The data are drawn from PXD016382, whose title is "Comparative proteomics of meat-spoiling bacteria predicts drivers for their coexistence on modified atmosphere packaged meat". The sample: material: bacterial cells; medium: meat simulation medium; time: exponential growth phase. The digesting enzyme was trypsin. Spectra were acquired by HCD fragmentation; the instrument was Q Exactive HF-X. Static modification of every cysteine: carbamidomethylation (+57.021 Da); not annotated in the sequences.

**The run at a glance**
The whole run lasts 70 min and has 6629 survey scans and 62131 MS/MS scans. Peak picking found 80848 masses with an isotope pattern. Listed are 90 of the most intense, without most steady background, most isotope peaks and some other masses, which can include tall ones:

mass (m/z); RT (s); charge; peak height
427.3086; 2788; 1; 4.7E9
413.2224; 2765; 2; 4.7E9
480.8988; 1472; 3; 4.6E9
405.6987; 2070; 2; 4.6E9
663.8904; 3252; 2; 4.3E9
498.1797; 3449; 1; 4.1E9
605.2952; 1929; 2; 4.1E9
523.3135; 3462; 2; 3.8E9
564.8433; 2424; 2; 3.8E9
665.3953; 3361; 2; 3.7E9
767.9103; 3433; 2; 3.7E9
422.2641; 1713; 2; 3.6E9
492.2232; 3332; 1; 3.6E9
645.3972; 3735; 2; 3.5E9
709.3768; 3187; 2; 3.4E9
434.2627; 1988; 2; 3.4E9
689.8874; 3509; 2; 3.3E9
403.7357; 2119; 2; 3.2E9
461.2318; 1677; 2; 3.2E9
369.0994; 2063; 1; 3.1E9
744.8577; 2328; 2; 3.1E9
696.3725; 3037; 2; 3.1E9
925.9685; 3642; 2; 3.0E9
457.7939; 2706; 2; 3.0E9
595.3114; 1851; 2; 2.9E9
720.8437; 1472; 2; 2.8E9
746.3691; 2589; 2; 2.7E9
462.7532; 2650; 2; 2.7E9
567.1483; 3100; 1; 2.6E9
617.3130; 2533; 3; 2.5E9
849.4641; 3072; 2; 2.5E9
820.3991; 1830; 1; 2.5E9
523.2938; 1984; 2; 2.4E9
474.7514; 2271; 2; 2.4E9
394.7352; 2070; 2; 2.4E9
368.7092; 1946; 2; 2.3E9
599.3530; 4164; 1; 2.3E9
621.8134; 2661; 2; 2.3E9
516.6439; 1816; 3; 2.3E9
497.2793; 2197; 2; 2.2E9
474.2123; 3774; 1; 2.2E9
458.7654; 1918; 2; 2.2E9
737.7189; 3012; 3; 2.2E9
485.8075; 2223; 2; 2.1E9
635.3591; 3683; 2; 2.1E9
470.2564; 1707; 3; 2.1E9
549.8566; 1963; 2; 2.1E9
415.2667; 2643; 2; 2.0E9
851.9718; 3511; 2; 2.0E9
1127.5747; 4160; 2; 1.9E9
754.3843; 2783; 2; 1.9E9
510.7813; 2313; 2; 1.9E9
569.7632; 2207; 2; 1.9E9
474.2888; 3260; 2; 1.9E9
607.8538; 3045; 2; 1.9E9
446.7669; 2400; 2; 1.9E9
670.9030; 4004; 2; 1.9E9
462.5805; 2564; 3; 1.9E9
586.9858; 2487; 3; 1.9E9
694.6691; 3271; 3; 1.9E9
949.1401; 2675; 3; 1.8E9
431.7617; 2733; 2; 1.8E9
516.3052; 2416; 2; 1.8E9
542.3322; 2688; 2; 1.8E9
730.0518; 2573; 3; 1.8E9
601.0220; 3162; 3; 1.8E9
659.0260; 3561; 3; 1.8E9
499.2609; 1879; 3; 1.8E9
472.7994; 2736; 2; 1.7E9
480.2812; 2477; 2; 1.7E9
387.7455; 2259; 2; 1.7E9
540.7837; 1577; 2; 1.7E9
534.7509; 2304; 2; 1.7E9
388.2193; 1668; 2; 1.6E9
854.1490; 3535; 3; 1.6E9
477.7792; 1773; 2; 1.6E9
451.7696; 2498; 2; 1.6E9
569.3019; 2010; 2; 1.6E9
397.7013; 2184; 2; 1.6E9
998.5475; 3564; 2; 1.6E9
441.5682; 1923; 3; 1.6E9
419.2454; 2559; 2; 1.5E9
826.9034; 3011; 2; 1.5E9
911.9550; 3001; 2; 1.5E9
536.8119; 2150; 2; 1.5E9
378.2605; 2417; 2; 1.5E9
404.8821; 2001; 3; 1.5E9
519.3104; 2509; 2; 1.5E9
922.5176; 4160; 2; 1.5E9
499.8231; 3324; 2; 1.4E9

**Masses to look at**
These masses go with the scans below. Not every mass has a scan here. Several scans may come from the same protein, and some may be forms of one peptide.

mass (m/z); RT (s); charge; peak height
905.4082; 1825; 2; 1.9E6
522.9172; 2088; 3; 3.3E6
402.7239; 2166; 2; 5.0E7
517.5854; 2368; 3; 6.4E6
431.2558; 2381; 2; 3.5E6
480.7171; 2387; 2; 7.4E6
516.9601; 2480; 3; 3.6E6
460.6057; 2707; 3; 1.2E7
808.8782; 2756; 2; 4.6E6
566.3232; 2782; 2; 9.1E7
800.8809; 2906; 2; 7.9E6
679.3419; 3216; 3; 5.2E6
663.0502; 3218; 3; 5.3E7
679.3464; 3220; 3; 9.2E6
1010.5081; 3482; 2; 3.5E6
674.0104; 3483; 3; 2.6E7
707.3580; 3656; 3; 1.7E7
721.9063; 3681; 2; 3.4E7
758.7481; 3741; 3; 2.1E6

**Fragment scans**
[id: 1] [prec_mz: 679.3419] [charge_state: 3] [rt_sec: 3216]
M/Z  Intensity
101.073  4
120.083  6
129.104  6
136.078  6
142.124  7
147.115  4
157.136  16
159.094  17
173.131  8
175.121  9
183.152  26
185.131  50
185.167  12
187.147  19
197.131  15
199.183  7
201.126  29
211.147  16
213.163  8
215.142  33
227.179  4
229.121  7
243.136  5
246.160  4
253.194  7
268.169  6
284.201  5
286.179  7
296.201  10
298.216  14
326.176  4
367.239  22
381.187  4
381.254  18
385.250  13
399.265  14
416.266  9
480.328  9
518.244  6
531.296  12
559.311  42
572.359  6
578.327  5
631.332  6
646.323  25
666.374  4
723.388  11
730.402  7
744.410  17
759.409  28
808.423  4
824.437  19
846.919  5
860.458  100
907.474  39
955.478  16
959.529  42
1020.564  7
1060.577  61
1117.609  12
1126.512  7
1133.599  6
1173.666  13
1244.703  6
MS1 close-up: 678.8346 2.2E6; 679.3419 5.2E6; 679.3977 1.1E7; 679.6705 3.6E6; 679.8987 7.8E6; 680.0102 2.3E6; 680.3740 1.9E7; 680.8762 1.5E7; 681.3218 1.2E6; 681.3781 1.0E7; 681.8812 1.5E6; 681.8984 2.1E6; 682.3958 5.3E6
Call: LTEFDLQMDNVVLHM(+15.99)SK [very likely, 90%]
Peak identities:
- 101.07: immonium Q
- 120.08: immonium F
- 129.10: y(1)-H2O
- 147.12: y(1)
- 187.15: a(2)
- 197.13: b(2)-H2O
- 215.14: b(2)
- 326.18: b(3)-H2O
- 381.19: y(3)
- 518.24: y(4)
- 631.33: y(5)
- 730.40: y(6)
- 846.92: y(14)++
Probable second peptide in the scan: IAITVTIDDAVAR, 2+, precursor 679.40. Ions: y(1) 175.12, b(2) 185.13, y(2) 246.16, b(3) 298.22, b(4) 399.27, y(4) 416.27, y(5) 531.30, y(6) 646.32, y(7) 759.41, y(8) 860.46, y(9) 959.53, y(10) 1060.58, y(11) 1173.67, y(12) 1244.70

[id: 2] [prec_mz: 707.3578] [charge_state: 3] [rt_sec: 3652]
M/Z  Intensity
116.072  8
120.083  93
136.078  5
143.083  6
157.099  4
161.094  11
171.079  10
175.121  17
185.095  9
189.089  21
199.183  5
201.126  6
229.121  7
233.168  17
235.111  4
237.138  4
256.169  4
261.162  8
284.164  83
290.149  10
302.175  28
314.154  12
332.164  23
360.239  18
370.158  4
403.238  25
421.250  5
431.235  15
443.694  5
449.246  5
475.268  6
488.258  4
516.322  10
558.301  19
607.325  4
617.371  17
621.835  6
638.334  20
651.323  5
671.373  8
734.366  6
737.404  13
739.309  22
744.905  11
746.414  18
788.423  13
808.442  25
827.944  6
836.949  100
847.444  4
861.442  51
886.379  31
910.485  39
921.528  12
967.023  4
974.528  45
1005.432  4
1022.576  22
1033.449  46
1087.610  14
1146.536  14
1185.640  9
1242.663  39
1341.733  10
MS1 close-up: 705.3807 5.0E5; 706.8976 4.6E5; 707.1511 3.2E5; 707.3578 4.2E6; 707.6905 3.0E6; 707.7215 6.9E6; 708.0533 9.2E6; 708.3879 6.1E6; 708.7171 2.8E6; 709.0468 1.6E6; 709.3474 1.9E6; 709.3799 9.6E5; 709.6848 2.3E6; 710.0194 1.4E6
Call: VHGSENDFFILDETLLDR [near certain, 99%]
Peak identities:
- 120.08: immonium F
- 175.12: y(1)
- 237.14: b(2)
- 290.15: y(2)
- 370.16: b(7)++
- 403.24: y(3)
- 443.69: b(8)++
- 516.32: y(4)
- 617.37: y(5)
- 739.31: b(7)
- 746.41: y(6)
- 861.44: y(7)
- 886.38: b(8)
- 974.53: y(8)
- 1033.45: b(9)
- 1087.61: y(9)
- 1146.54: b(10)
Probable second peptide in the scan: STIFPSFVGYTIAVYDGRK, 3+, precursor 707.72. Ions: b(2) 189.09, b(3) 302.18, y(3) 360.24, b(4) 449.25, y(4) 475.27, y(5) 638.33, y(6) 737.40, y(7) 808.44, y(8) 921.53, y(9) 1022.58, y(10) 1185.64, y(11) 1242.66, y(12) 1341.73

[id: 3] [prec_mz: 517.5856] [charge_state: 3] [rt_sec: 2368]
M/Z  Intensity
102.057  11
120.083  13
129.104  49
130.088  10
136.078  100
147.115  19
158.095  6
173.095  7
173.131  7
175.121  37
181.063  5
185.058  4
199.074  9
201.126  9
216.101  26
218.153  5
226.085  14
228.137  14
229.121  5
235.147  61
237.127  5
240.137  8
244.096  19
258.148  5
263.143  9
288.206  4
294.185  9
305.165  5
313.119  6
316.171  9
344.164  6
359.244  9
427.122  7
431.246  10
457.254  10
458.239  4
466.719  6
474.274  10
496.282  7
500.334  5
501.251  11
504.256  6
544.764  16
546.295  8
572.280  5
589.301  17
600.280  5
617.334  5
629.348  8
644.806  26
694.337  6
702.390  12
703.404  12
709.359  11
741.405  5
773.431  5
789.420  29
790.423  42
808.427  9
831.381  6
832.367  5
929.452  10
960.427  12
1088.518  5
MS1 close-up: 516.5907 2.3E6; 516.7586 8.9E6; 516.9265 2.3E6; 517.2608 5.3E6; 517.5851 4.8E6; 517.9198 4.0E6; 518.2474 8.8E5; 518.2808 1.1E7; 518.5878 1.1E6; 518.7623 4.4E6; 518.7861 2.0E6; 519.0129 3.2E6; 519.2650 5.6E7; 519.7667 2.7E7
Call: YVAEKEQMDYFK [near certain, 99%]
Peak identities:
- 102.06: immonium E
- 120.08: immonium F
- 129.10: y(1)-H2O
- 130.09: y(1)-NH3
- 136.08: immonium Y
- 147.12: y(1)
- 235.15: a(2)
- 263.14: b(2)
- 294.19: y(2)
- 316.17: b(3)-H2O
- 457.25: y(3)
- 544.76: y(8)++
- 572.28: y(4)
- 600.28: y(9)-H2O++
- 644.81: y(10)++
- 694.34: y(11)++
- 831.38: y(6)
- 960.43: y(7)
- 1088.52: y(8)
Probable second peptide in the scan: NESLDDALR, 2+, precursor 516.76. Ions: y(1) 175.12, b(2) 244.10, y(2) 288.21, y(3) 359.24, y(4) 474.27, y(5) 589.30, y(6) 702.39, y(7) 789.42

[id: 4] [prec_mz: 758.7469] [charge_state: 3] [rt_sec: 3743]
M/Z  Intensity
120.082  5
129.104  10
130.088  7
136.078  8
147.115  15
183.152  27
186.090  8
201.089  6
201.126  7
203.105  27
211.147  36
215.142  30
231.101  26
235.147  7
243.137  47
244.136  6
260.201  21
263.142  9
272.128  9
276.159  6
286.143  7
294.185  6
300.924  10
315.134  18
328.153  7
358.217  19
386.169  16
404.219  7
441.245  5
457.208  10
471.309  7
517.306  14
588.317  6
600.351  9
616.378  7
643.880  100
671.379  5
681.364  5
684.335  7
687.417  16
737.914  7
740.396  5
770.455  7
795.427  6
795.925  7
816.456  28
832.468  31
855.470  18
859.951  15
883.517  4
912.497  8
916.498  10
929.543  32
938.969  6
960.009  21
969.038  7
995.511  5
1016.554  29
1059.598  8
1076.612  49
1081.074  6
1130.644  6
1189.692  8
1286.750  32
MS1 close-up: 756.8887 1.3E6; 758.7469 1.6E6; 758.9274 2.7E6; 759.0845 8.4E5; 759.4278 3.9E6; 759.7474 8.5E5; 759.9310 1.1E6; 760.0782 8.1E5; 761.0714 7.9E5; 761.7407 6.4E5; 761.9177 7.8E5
Call: IELSLEDLLNQRFDNVDIK [near certain, 99%]
Peak identities:
- 120.08: immonium F
- 129.10: y(1)-H2O
- 130.09: y(1)-NH3
- 147.12: y(1)
- 215.14: a(2)
- 243.14: b(2)
- 260.20: y(2)
- 681.36: y(11)++
- 737.91: y(12)++
- 795.43: y(13)++
- 795.93: y(13)++ isotope
- 859.95: y(14)++
- 916.50: y(15)++
- 960.01: y(16)++
- 1016.55: y(17)++
- 1081.07: y(18)++
Probable second peptide in the scan: TEPLFLEAVLQEK, 2+, precursor 758.93. Ions: b(2) 231.10, y(2) 276.16, b(3) 328.15, y(3) 404.22, y(4) 517.31, y(5) 616.38, y(6) 687.42, y(7) 816.46, y(8) 929.54, y(9) 1076.61, y(10) 1189.69, y(11) 1286.75

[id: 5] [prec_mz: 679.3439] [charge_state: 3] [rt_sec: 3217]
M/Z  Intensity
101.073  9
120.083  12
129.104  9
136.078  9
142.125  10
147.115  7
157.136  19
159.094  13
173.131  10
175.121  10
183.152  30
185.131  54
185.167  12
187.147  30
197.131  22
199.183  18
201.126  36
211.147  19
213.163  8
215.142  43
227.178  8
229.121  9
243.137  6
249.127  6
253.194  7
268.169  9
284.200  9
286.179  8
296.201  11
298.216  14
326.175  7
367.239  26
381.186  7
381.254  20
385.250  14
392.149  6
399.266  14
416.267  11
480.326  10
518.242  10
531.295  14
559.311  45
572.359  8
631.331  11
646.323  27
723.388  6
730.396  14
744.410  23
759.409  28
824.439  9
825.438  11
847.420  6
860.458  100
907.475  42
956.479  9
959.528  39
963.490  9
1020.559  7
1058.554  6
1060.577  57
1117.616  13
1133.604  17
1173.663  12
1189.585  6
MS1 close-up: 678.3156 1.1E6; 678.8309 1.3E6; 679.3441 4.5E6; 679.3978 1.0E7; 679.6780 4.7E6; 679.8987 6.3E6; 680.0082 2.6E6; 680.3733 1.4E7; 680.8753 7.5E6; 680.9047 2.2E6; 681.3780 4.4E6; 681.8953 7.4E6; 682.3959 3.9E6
The same precursor as scan 1 and at about the same time. Recurring here: scan 1's b(2), y(1), y(3), y(4), y(5) and y(6).
Call: LTEFDLQMDNVVLHM(+15.99)SK [very likely, 90%]
Peak identities:
- 101.07: immonium Q
- 120.08: immonium F
- 129.10: y(1)-H2O
- 147.12: y(1)
- 187.15: a(2)
- 197.13: b(2)-H2O
- 215.14: b(2)
- 326.18: b(3)-H2O
- 381.19: y(3)
- 518.24: y(4)
- 631.33: y(5)
- 730.40: y(6)
- 1189.59: y(10)
Probable second peptide in the scan: IAITVTIDDAVAR, 2+, precursor 679.40. Ions: y(1) 175.12, b(2) 185.13, b(3) 298.22, b(4) 399.27, y(4) 416.27, y(5) 531.30, y(6) 646.32, y(7) 759.41, y(8) 860.46, y(9) 959.53, y(10) 1060.58, y(11) 1173.66

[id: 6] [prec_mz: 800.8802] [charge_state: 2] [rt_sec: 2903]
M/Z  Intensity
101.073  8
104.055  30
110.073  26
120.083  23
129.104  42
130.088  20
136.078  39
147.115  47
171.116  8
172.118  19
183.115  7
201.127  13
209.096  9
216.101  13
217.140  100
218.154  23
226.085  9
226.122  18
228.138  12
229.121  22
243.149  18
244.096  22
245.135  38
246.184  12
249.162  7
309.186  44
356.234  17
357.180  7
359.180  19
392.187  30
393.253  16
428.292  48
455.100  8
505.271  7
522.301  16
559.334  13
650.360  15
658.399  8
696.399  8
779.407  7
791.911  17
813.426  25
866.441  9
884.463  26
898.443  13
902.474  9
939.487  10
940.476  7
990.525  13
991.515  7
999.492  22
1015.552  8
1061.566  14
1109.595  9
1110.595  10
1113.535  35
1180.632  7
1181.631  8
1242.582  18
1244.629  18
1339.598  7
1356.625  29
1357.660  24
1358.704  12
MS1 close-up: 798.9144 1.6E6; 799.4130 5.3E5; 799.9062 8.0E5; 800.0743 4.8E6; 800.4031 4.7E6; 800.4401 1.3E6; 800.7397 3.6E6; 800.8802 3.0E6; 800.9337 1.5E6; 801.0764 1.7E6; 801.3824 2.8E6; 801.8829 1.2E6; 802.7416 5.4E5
Call: MLNENDAYQEFVK [near certain, 99%]
Peak identities:
- 101.07: immonium Q
- 104.06: immonium M
- 120.08: immonium F
- 129.10: y(1)-H2O
- 130.09: y(1)-NH3
- 136.08: immonium Y
- 147.12: y(1)
- 216.10: int NE-CO
- 217.14: a(2)
- 226.09: int NE-H2O
- 228.14: int LN
- 244.10: int NE
- 245.14: b(2)
- 246.18: y(2)
- 357.18: int LNE
- 359.18: b(3)
- 393.25: y(3)
- 505.27: y(4)-NH3
- 522.30: y(4)
- 650.36: y(5)
- 813.43: y(6)
- 884.46: y(7)
- 999.49: y(8)
- 1113.54: y(9)
- 1242.58: y(10)
- 1339.60: y(11)-NH3
- 1356.63: y(11)
Probable second peptide in the scan: IDYIVHQM(+15.99)AMAGLDQHMPLAK, 3+, precursor 800.07. Ions: y(2) 218.15, b(2) 229.12, b(3) 392.19, y(4) 428.29, y(5) 559.33, y(6) 696.40, y(8) 939.49, y(10) 1109.60, y(11) 1180.63

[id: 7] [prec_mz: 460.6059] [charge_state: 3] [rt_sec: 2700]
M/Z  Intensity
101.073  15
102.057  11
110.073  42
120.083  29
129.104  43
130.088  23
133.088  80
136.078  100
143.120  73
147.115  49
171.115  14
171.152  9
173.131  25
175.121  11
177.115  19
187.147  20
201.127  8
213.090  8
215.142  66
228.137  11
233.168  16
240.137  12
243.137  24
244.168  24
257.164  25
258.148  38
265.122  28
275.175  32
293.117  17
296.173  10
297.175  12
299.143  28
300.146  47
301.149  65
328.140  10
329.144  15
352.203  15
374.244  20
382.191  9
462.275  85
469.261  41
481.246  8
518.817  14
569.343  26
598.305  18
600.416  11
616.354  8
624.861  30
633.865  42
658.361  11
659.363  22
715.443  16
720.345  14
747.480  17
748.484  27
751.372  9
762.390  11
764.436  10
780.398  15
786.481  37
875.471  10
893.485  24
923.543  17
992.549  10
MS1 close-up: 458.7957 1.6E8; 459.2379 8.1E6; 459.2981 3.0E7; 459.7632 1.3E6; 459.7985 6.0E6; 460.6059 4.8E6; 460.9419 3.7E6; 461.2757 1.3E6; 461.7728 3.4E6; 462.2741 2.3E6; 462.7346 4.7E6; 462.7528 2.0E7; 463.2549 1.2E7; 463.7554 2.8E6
Call: IETLHADLLVQK [near certain, 99%]
Peak identities:
- 101.07: immonium Q
- 102.06: immonium E
- 110.07: immonium H
- 129.10: y(1)-H2O
- 130.09: y(1)-NH3
- 147.12: y(1)
- 215.14: a(2)
- 228.14: int VQ
- 243.14: b(2)
- 244.17: y(4)++
- 257.16: y(2)-H2O
- 258.15: y(2)-NH3
- 275.18: y(2)
- 352.20: int TLH
- 374.24: y(3)
- 462.28: y(8)++
- 481.25: int ETLH
- 518.82: y(9)++
- 569.34: y(10)++
- 600.42: y(5)
- 624.86: y(11)-H2O++
- 633.87: y(11)++
- 715.44: y(6)
- 762.39: b(7)-H2O
- 780.40: b(7)
- 786.48: y(7)
- 875.47: b(8)-H2O
- 893.49: b(8)
- 923.54: y(8)

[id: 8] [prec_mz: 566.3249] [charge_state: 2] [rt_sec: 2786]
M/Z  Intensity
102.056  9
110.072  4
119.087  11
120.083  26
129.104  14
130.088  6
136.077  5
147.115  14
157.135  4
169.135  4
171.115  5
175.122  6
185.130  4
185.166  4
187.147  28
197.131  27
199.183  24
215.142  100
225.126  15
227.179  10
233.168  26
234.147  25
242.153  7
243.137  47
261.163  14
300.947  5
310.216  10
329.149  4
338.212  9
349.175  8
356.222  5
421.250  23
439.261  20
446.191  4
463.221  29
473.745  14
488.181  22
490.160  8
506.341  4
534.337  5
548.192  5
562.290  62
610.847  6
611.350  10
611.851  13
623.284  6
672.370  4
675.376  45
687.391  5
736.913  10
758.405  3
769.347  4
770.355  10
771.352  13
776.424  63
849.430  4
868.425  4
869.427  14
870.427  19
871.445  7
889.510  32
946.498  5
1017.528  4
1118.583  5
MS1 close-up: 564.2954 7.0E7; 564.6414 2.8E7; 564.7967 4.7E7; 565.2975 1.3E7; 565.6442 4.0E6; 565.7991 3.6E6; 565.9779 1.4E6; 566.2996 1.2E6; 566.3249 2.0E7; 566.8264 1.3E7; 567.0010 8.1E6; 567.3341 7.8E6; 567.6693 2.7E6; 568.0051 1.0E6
Call: ELLTIVNDSK [near certain, 99%]
Peak identities:
- 102.06: a(1)
- 129.10: y(1)-H2O
- 130.09: y(1)-NH3
- 147.12: y(1)
- 199.18: int LL-CO
- 215.14: a(2)
- 225.13: b(2)-H2O
- 227.18: int LL
- 234.15: y(2)
- 243.14: b(2)
- 329.15: int VND
- 338.21: b(3)-H2O
- 349.18: y(3)
- 356.22: b(3)
- 439.26: b(4)-H2O
- 446.19: y(4)-NH3
- 463.22: y(4)
- 562.29: y(5)
- 675.38: y(6)
- 776.42: y(7)
- 889.51: y(8)

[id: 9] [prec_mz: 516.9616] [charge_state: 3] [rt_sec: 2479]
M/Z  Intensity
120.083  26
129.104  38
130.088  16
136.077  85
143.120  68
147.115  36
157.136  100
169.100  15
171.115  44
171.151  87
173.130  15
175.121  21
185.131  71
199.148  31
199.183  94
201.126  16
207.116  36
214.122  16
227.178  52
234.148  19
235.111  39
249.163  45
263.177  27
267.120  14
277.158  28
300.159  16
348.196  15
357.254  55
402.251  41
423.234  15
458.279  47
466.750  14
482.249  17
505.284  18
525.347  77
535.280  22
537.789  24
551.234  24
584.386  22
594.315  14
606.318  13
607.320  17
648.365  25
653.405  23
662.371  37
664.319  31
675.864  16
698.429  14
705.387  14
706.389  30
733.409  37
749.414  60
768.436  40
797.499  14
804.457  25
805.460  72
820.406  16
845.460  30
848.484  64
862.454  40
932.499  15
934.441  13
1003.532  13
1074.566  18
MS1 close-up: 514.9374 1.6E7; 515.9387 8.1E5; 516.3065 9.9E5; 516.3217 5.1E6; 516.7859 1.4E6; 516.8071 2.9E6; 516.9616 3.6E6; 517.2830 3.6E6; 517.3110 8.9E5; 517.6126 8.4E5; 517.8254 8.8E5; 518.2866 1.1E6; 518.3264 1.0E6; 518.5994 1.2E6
Call: VVYLAASPDKPNFK [near certain, 99%]
Peak identities:
- 120.08: immonium F
- 129.10: y(1)-H2O
- 130.09: y(1)-NH3
- 136.08: immonium Y
- 147.12: y(1)
- 171.15: a(2)
- 199.15: b(2)
- 277.16: y(2)-NH3
- 348.20: int YLA
- 423.23: y(7)++
- 466.75: y(8)++
- 505.28: y(4)
- 537.79: y(10)++
- 675.86: y(12)++
- 845.46: y(7)
- 932.50: y(8)
- 1003.53: y(9)
- 1074.57: y(10)

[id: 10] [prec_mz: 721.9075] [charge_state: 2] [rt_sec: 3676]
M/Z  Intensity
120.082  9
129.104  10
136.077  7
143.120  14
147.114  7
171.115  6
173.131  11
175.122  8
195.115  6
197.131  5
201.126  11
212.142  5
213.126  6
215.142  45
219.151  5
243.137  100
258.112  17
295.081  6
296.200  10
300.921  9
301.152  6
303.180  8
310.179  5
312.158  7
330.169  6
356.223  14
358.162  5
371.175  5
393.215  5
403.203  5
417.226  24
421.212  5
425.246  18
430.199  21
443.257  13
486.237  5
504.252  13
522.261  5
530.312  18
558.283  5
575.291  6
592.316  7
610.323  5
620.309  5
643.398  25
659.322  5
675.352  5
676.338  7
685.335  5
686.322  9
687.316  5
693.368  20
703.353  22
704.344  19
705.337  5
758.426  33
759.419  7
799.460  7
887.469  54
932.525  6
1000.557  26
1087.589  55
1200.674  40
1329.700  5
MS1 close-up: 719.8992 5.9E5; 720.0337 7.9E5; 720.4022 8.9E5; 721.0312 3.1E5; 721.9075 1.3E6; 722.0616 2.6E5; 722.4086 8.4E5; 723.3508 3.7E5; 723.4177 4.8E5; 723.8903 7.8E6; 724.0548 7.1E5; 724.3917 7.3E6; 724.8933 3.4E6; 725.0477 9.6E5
Call: IELSLEDLLNQR [near certain, 99%]
Peak identities:
- 173.13: int LS-CO
- 175.12: y(1)
- 201.13: int LS
- 215.14: a(2)
- 243.14: b(2)
- 303.18: y(2)
- 312.16: int ELS-H2O
- 330.17: int ELS
- 356.22: b(3)
- 417.23: y(3)
- 425.25: b(4)-H2O
- 443.26: b(4)
- 530.31: y(4)
- 643.40: y(5)
- 758.43: y(6)
- 887.47: y(7)
- 1000.56: y(8)
- 1087.59: y(9)
- 1200.67: y(10)

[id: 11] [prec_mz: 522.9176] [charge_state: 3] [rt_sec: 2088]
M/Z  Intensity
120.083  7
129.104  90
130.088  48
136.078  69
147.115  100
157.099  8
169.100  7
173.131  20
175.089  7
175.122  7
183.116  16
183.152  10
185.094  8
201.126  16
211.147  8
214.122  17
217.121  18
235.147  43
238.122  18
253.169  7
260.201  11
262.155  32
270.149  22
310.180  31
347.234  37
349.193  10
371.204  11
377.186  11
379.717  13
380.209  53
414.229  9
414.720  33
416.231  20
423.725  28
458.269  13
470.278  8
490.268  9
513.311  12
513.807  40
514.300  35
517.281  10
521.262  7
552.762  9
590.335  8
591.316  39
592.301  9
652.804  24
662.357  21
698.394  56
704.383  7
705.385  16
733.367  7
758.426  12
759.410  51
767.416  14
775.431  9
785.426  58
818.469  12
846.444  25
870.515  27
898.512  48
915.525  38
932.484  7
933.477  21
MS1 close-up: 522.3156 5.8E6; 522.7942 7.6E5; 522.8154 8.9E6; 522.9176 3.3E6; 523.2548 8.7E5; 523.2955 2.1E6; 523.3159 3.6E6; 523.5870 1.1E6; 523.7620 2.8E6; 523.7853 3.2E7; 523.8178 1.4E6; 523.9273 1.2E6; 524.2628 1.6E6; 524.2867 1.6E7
Compared with scan 3, the neutral mass is about 16.00 Da heavier. The peaks in common include that scan's y(1). Moved by the same mass, divided by the ion's charge: that scan's y(8)++ to 552.76, y(10)++ to 652.80.
Call: YVAEKEQM(+15.99)DYFK [very likely, 90%]
Peak identities:
- 120.08: immonium F
- 130.09: y(1)-NH3
- 136.08: immonium Y
- 147.12: y(1)
- 235.15: a(2)
- 552.76: y(8)++
- 591.32: b(5)
- 652.80: y(10)++

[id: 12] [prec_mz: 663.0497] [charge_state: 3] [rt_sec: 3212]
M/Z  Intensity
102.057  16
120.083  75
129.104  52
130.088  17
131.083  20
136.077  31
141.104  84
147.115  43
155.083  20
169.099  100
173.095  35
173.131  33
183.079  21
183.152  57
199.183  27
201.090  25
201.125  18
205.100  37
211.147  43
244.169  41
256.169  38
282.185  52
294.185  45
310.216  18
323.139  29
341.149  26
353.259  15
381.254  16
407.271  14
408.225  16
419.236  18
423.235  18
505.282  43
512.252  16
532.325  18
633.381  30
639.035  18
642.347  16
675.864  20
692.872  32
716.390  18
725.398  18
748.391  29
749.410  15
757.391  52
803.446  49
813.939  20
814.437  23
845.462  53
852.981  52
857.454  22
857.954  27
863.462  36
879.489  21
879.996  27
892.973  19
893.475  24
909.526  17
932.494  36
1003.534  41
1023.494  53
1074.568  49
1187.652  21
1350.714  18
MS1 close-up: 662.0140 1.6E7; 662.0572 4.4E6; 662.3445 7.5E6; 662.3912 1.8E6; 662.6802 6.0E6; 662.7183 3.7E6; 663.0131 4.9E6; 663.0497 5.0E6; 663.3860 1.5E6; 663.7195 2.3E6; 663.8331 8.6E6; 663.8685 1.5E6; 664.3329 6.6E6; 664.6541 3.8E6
Call: APIVGVVYLAASPDKPNFK at M+1 [near certain, 99%]
Peak identities:
- 120.08: immonium F
- 129.10: y(1)-H2O
- 130.09: y(1)-NH3
- 136.08: immonium Y
- 141.10: a(2)
- 147.12: y(1)
- 169.10: b(2)
- 183.15: int PI-CO
- 211.15: int PI
- 256.17: int VGV
- 282.19: b(3)
- 294.19: y(2)
- 310.22: int PIV
- 353.26: a(4)
- 381.25: b(4)
- 408.23: y(3)
- 419.24: int GVVY
- 423.24: y(7)++
- 505.28: y(4)
- 633.38: y(5)
- 639.04: y(18)+++
- 675.86: y(12)++
- 716.39: y(13)-H2O++
- 725.40: y(13)++
- 803.45: y(15)++
- 845.46: y(7)
- 852.98: y(16)++
- 909.53: y(17)++
- 932.49: y(8)
- 1003.53: y(9)
- 1074.57: y(10)
- 1187.65: y(11)
- 1350.71: y(12)

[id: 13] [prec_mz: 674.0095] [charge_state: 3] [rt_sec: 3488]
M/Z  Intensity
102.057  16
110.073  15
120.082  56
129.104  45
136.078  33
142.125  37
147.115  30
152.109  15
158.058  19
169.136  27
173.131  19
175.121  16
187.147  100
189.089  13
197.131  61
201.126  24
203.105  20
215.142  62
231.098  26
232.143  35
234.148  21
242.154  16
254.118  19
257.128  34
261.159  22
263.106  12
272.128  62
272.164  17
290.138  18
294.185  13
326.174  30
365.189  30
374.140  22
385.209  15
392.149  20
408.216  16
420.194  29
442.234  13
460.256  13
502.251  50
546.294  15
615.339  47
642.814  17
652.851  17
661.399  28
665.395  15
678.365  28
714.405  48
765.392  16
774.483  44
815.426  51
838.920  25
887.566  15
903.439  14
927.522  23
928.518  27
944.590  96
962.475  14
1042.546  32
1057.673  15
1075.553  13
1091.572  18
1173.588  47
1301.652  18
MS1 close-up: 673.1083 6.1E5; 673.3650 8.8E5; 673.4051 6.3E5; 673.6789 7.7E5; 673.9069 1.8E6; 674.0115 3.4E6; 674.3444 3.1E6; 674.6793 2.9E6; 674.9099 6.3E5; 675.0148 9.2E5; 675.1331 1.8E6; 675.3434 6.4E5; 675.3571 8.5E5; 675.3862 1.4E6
Compared with scan 1, this peptide measures about 16.00 Da lighter. Shared peaks include that scan's b(2) and y(1). Shifted by that mass, divided by the ion's charge: scan 1's y(3) to 365.19, y(4) to 502.25, y(5) to 615.34, y(6) to 714.41, y(14)++ to 838.92.
Call: LTEFDLQMDNVVLHMSK [near certain, 99%]
Peak identities:
- 102.06: immonium E
- 110.07: immonium H
- 120.08: immonium F
- 129.10: y(1)-H2O
- 147.12: y(1)
- 187.15: a(2)
- 197.13: b(2)-H2O
- 215.14: b(2)
- 234.15: y(2)
- 326.17: b(3)-H2O
- 365.19: y(3)
- 374.14: int EFD-H2O
- 392.15: int EFD
- 502.25: y(4)
- 615.34: y(5)
- 642.81: y(11)-NH3++
- 714.41: y(6)
- 765.39: y(13)++
- 838.92: y(14)++
- 903.44: y(15)++
- 927.52: y(8)
- 928.52: y(8) isotope
- 1042.55: y(9)
- 1173.59: y(10)
- 1301.65: y(11)
Probable second peptide in the scan: TGIIDVVEQMGGK, 2+, precursor 673.86. Ions: y(3) 261.16, b(3) 272.16, y(9) 962.48, y(10) 1075.55

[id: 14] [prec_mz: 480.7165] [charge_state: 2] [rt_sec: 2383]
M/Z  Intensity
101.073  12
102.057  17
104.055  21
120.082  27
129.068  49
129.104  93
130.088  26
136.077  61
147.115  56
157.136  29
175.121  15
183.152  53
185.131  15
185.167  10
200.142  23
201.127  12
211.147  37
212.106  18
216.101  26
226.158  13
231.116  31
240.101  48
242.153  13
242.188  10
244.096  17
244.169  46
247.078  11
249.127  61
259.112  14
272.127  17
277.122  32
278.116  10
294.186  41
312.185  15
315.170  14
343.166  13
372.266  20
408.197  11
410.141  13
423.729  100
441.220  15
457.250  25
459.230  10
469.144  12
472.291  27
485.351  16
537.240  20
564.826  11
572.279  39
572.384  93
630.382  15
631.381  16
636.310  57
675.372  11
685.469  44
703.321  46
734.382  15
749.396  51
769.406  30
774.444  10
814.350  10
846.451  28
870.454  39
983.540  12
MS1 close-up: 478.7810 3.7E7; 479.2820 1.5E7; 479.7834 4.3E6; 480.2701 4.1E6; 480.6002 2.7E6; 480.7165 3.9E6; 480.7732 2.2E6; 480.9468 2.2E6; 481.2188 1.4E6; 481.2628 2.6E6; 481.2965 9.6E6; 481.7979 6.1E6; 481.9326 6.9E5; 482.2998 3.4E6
Compared with scan 3, this peptide measures about 590.32 Da lighter. Shared peaks include scan 3's y(1), y(2), y(3) and y(4).
Call: EQMDYFK [near certain, 99%]
Peak identities:
- 101.07: immonium Q
- 102.06: a(1)
- 104.06: immonium M
- 120.08: immonium F
- 129.10: y(1)-H2O
- 130.09: y(1)-NH3
- 136.08: immonium Y
- 147.12: y(1)
- 240.10: b(2)-H2O
- 294.19: y(2)
- 410.14: int MDY
- 457.25: y(3)
- 572.28: y(4)
- 703.32: y(5)
- 814.35: y(6)-NH3
Probable second peptide in the scan: EFISLKPK, 2+, precursor 481.30. Ions: y(2) 244.17, b(2) 277.12, y(3) 372.27, y(4) 485.35, y(5) 572.38, y(6) 685.47

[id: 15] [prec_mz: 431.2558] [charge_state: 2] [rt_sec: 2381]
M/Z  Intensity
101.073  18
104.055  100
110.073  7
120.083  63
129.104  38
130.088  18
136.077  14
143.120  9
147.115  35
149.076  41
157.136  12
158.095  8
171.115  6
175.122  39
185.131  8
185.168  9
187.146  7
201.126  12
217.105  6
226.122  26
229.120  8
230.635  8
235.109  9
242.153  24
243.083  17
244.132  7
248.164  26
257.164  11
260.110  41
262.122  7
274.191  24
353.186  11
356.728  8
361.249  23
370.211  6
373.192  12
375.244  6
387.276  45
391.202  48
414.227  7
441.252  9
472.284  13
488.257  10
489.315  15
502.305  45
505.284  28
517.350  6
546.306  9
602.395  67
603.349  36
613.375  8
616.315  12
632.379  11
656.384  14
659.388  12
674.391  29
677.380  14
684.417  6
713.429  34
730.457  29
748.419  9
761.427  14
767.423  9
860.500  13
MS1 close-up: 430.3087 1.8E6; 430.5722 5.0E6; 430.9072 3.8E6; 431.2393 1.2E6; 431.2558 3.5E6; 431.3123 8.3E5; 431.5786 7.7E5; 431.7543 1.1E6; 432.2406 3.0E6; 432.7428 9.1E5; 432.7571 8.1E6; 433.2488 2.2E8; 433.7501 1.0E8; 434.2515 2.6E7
Call: MQIQLTK [very likely, 90%]
Peak identities:
- 101.07: immonium Q
- 104.06: immonium M
- 129.10: y(1)-H2O
- 130.09: y(1)-NH3
- 147.12: y(1)
- 243.08: b(2)-NH3
- 248.16: y(2)
- 260.11: b(2)
- 356.73: y(6)-H2O++
- 361.25: y(3)
- 370.21: int QIQ
- 373.19: b(3)
- 472.28: y(4)-NH3
- 602.40: y(5)
- 713.43: y(6)-NH3
- 730.46: y(6)

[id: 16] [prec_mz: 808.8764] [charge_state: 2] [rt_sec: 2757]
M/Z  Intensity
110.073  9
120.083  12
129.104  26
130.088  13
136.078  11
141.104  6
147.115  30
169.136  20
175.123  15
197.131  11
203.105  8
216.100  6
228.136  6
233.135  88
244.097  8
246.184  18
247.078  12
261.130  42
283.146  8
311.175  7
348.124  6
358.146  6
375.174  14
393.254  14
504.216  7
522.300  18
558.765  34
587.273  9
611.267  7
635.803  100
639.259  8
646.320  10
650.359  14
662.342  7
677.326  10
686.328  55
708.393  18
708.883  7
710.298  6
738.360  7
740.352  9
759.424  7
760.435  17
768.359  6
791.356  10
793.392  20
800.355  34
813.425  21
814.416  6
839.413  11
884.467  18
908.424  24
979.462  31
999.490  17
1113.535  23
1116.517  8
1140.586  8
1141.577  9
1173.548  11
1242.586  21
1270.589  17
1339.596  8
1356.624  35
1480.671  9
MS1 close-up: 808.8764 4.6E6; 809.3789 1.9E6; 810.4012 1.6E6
Against scan 6, the neutral mass is about 15.99 Da heavier. Shared peaks include that scan's y(4), y(5), y(6), y(7), y(8), y(9), y(10) and y(11). Shifted by that mass: that scan's b(2) to 261.13, b(3) to 375.17.
Call: M(+15.99)LNENDAYQEFVK [near certain, 99%]
Peak identities:
- 120.08: immonium F
- 129.10: y(1)-H2O
- 130.09: y(1)-NH3
- 136.08: immonium Y
- 147.12: y(1)
- 197.13: b(2)-CH4SO
- 216.10: int NE-CO
- 228.14: int LN
- 233.14: a(2)
- 244.10: int NE
- 246.18: y(2)
- 261.13: b(2)
- 311.18: b(3)-CH4SO
- 358.15: b(3)-NH3
- 375.17: b(3)
- 393.25: y(3)
- 504.22: b(4)
- 522.30: y(4)
- 650.36: y(5)
- 813.43: y(6)
- 884.47: y(7)
- 999.49: y(8)
- 1113.54: y(9)
- 1242.59: y(10)
- 1339.60: y(11)-NH3
- 1356.62: y(11)

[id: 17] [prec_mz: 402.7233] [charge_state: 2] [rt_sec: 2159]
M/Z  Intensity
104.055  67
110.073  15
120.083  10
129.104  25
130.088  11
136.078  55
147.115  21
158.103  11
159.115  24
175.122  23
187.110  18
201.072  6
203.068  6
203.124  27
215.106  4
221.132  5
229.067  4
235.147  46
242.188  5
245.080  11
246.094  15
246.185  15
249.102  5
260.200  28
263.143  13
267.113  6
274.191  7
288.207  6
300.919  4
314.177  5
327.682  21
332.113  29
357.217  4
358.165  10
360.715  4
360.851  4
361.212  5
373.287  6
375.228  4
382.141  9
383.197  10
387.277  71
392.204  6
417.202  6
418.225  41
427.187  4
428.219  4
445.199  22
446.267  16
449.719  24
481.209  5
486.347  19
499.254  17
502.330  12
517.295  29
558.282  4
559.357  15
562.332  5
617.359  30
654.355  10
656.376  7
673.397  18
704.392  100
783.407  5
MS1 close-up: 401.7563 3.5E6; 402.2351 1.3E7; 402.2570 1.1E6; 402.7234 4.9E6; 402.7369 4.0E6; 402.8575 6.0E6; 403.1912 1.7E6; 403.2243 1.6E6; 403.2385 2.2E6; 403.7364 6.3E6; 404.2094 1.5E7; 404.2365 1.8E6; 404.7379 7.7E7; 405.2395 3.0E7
Call: MNIAEVK [very likely, 95%]
Peak identities:
- 104.06: immonium M
- 129.10: y(1)-H2O
- 130.09: y(1)-NH3
- 147.12: y(1)
- 229.07: b(2)-NH3
- 246.09: b(2)
- 246.19: y(2)
- 357.22: y(3)-H2O
- 375.23: y(3)
- 446.27: y(4)
- 559.36: y(5)
- 656.38: y(6)-NH3
- 673.40: y(6)

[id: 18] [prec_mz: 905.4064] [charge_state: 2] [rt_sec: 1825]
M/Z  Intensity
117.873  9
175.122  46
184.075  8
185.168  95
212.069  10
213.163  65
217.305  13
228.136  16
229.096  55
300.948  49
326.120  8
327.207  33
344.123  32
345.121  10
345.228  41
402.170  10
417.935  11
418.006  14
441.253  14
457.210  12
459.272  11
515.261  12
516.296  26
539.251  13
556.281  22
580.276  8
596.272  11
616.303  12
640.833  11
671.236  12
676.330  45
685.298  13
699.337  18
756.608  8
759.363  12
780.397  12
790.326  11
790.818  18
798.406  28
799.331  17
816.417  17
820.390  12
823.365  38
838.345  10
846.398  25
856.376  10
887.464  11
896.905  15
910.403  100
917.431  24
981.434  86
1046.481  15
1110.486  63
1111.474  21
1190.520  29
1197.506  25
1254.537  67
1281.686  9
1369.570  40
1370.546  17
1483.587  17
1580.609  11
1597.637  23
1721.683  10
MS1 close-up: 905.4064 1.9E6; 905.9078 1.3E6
Call: VINNDGSEASM(+15.99)CGNGLR [near certain, 99%]
Peak identities:
- 175.12: y(1)
- 185.17: a(2)
- 213.16: b(2)
- 228.14: int IN
- 229.10: int NN
- 327.21: b(3)
- 344.12: int NND
- 345.23: y(3)
- 441.25: b(4)
- 457.21: int INND
- 459.27: y(4)
- 516.30: y(5)
- 539.25: b(5)-NH3
- 556.28: b(5)
- 596.27: b(6)-NH3
- 676.33: y(6)
- 685.30: y(13)++
- 759.36: y(7)-CH4SO
- 790.33: y(15)-H2O++
- 790.82: y(15)-NH3++
- 799.33: y(15)++
- 823.37: y(7)
- 846.40: y(8)-CH4SO
- 896.91: prec-NH3++
- 910.40: y(8)
- 981.43: y(9)
- 1046.48: y(10)-CH4SO
- 1110.49: y(10)
- 1197.51: y(11)
- 1254.54: y(12)
- 1369.57: y(13)
- 1483.59: y(14)
- 1580.61: y(15)-NH3
- 1597.64: y(15)

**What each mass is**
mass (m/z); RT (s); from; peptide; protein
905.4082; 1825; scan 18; VINNDGSEASM(+15.99)CGNGLR; dapF
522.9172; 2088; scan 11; YVAEKEQM(+15.99)DYFK; dapF
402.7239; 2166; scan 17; MNIAEVK; accB
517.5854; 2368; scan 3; YVAEKEQMDYFK; dapF
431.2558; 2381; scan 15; MQIQLTK; dapF
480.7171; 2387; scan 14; EQMDYFK; dapF
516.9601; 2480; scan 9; VVYLAASPDKPNFK; accB
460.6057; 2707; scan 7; IETLHADLLVQK; dapF
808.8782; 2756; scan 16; M(+15.99)LNENDAYQEFVK; dapF
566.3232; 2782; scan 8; ELLTIVNDSK; accB
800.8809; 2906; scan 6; MLNENDAYQEFVK; dapF
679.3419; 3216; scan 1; LTEFDLQMDNVVLHM(+15.99)SK; accB
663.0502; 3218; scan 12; APIVGVVYLAASPDKPNFK at M+1; accB
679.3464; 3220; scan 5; LTEFDLQMDNVVLHM(+15.99)SK; accB
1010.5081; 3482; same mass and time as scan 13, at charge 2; LTEFDLQMDNVVLHMSK; accB
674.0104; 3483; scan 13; LTEFDLQMDNVVLHMSK; accB
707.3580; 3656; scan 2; VHGSENDFFILDETLLDR; dapF
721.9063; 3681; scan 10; IELSLEDLLNQR; dapF
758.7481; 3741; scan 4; IELSLEDLLNQRFDNVDIK; dapF

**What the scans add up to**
- Scans 1, 5, 8, 9, 12, 13 and 17: 5 peptides of Biotin carboxyl carrier protein of acetyl-CoA carboxylase (accB, A0AAW9K7F7). These scans cover residues 1-34 and 85-103 of its 156 residues.
- Scans 2, 3, 4, 6, 7, 10, 11, 14, 15, 16 and 18: 9 peptides of Diaminopimelate epimerase (dapF, A0AAW9K2Y6). These scans cover residues 1-25, 72-88, 93-116 and 292-323 of its 332 residues.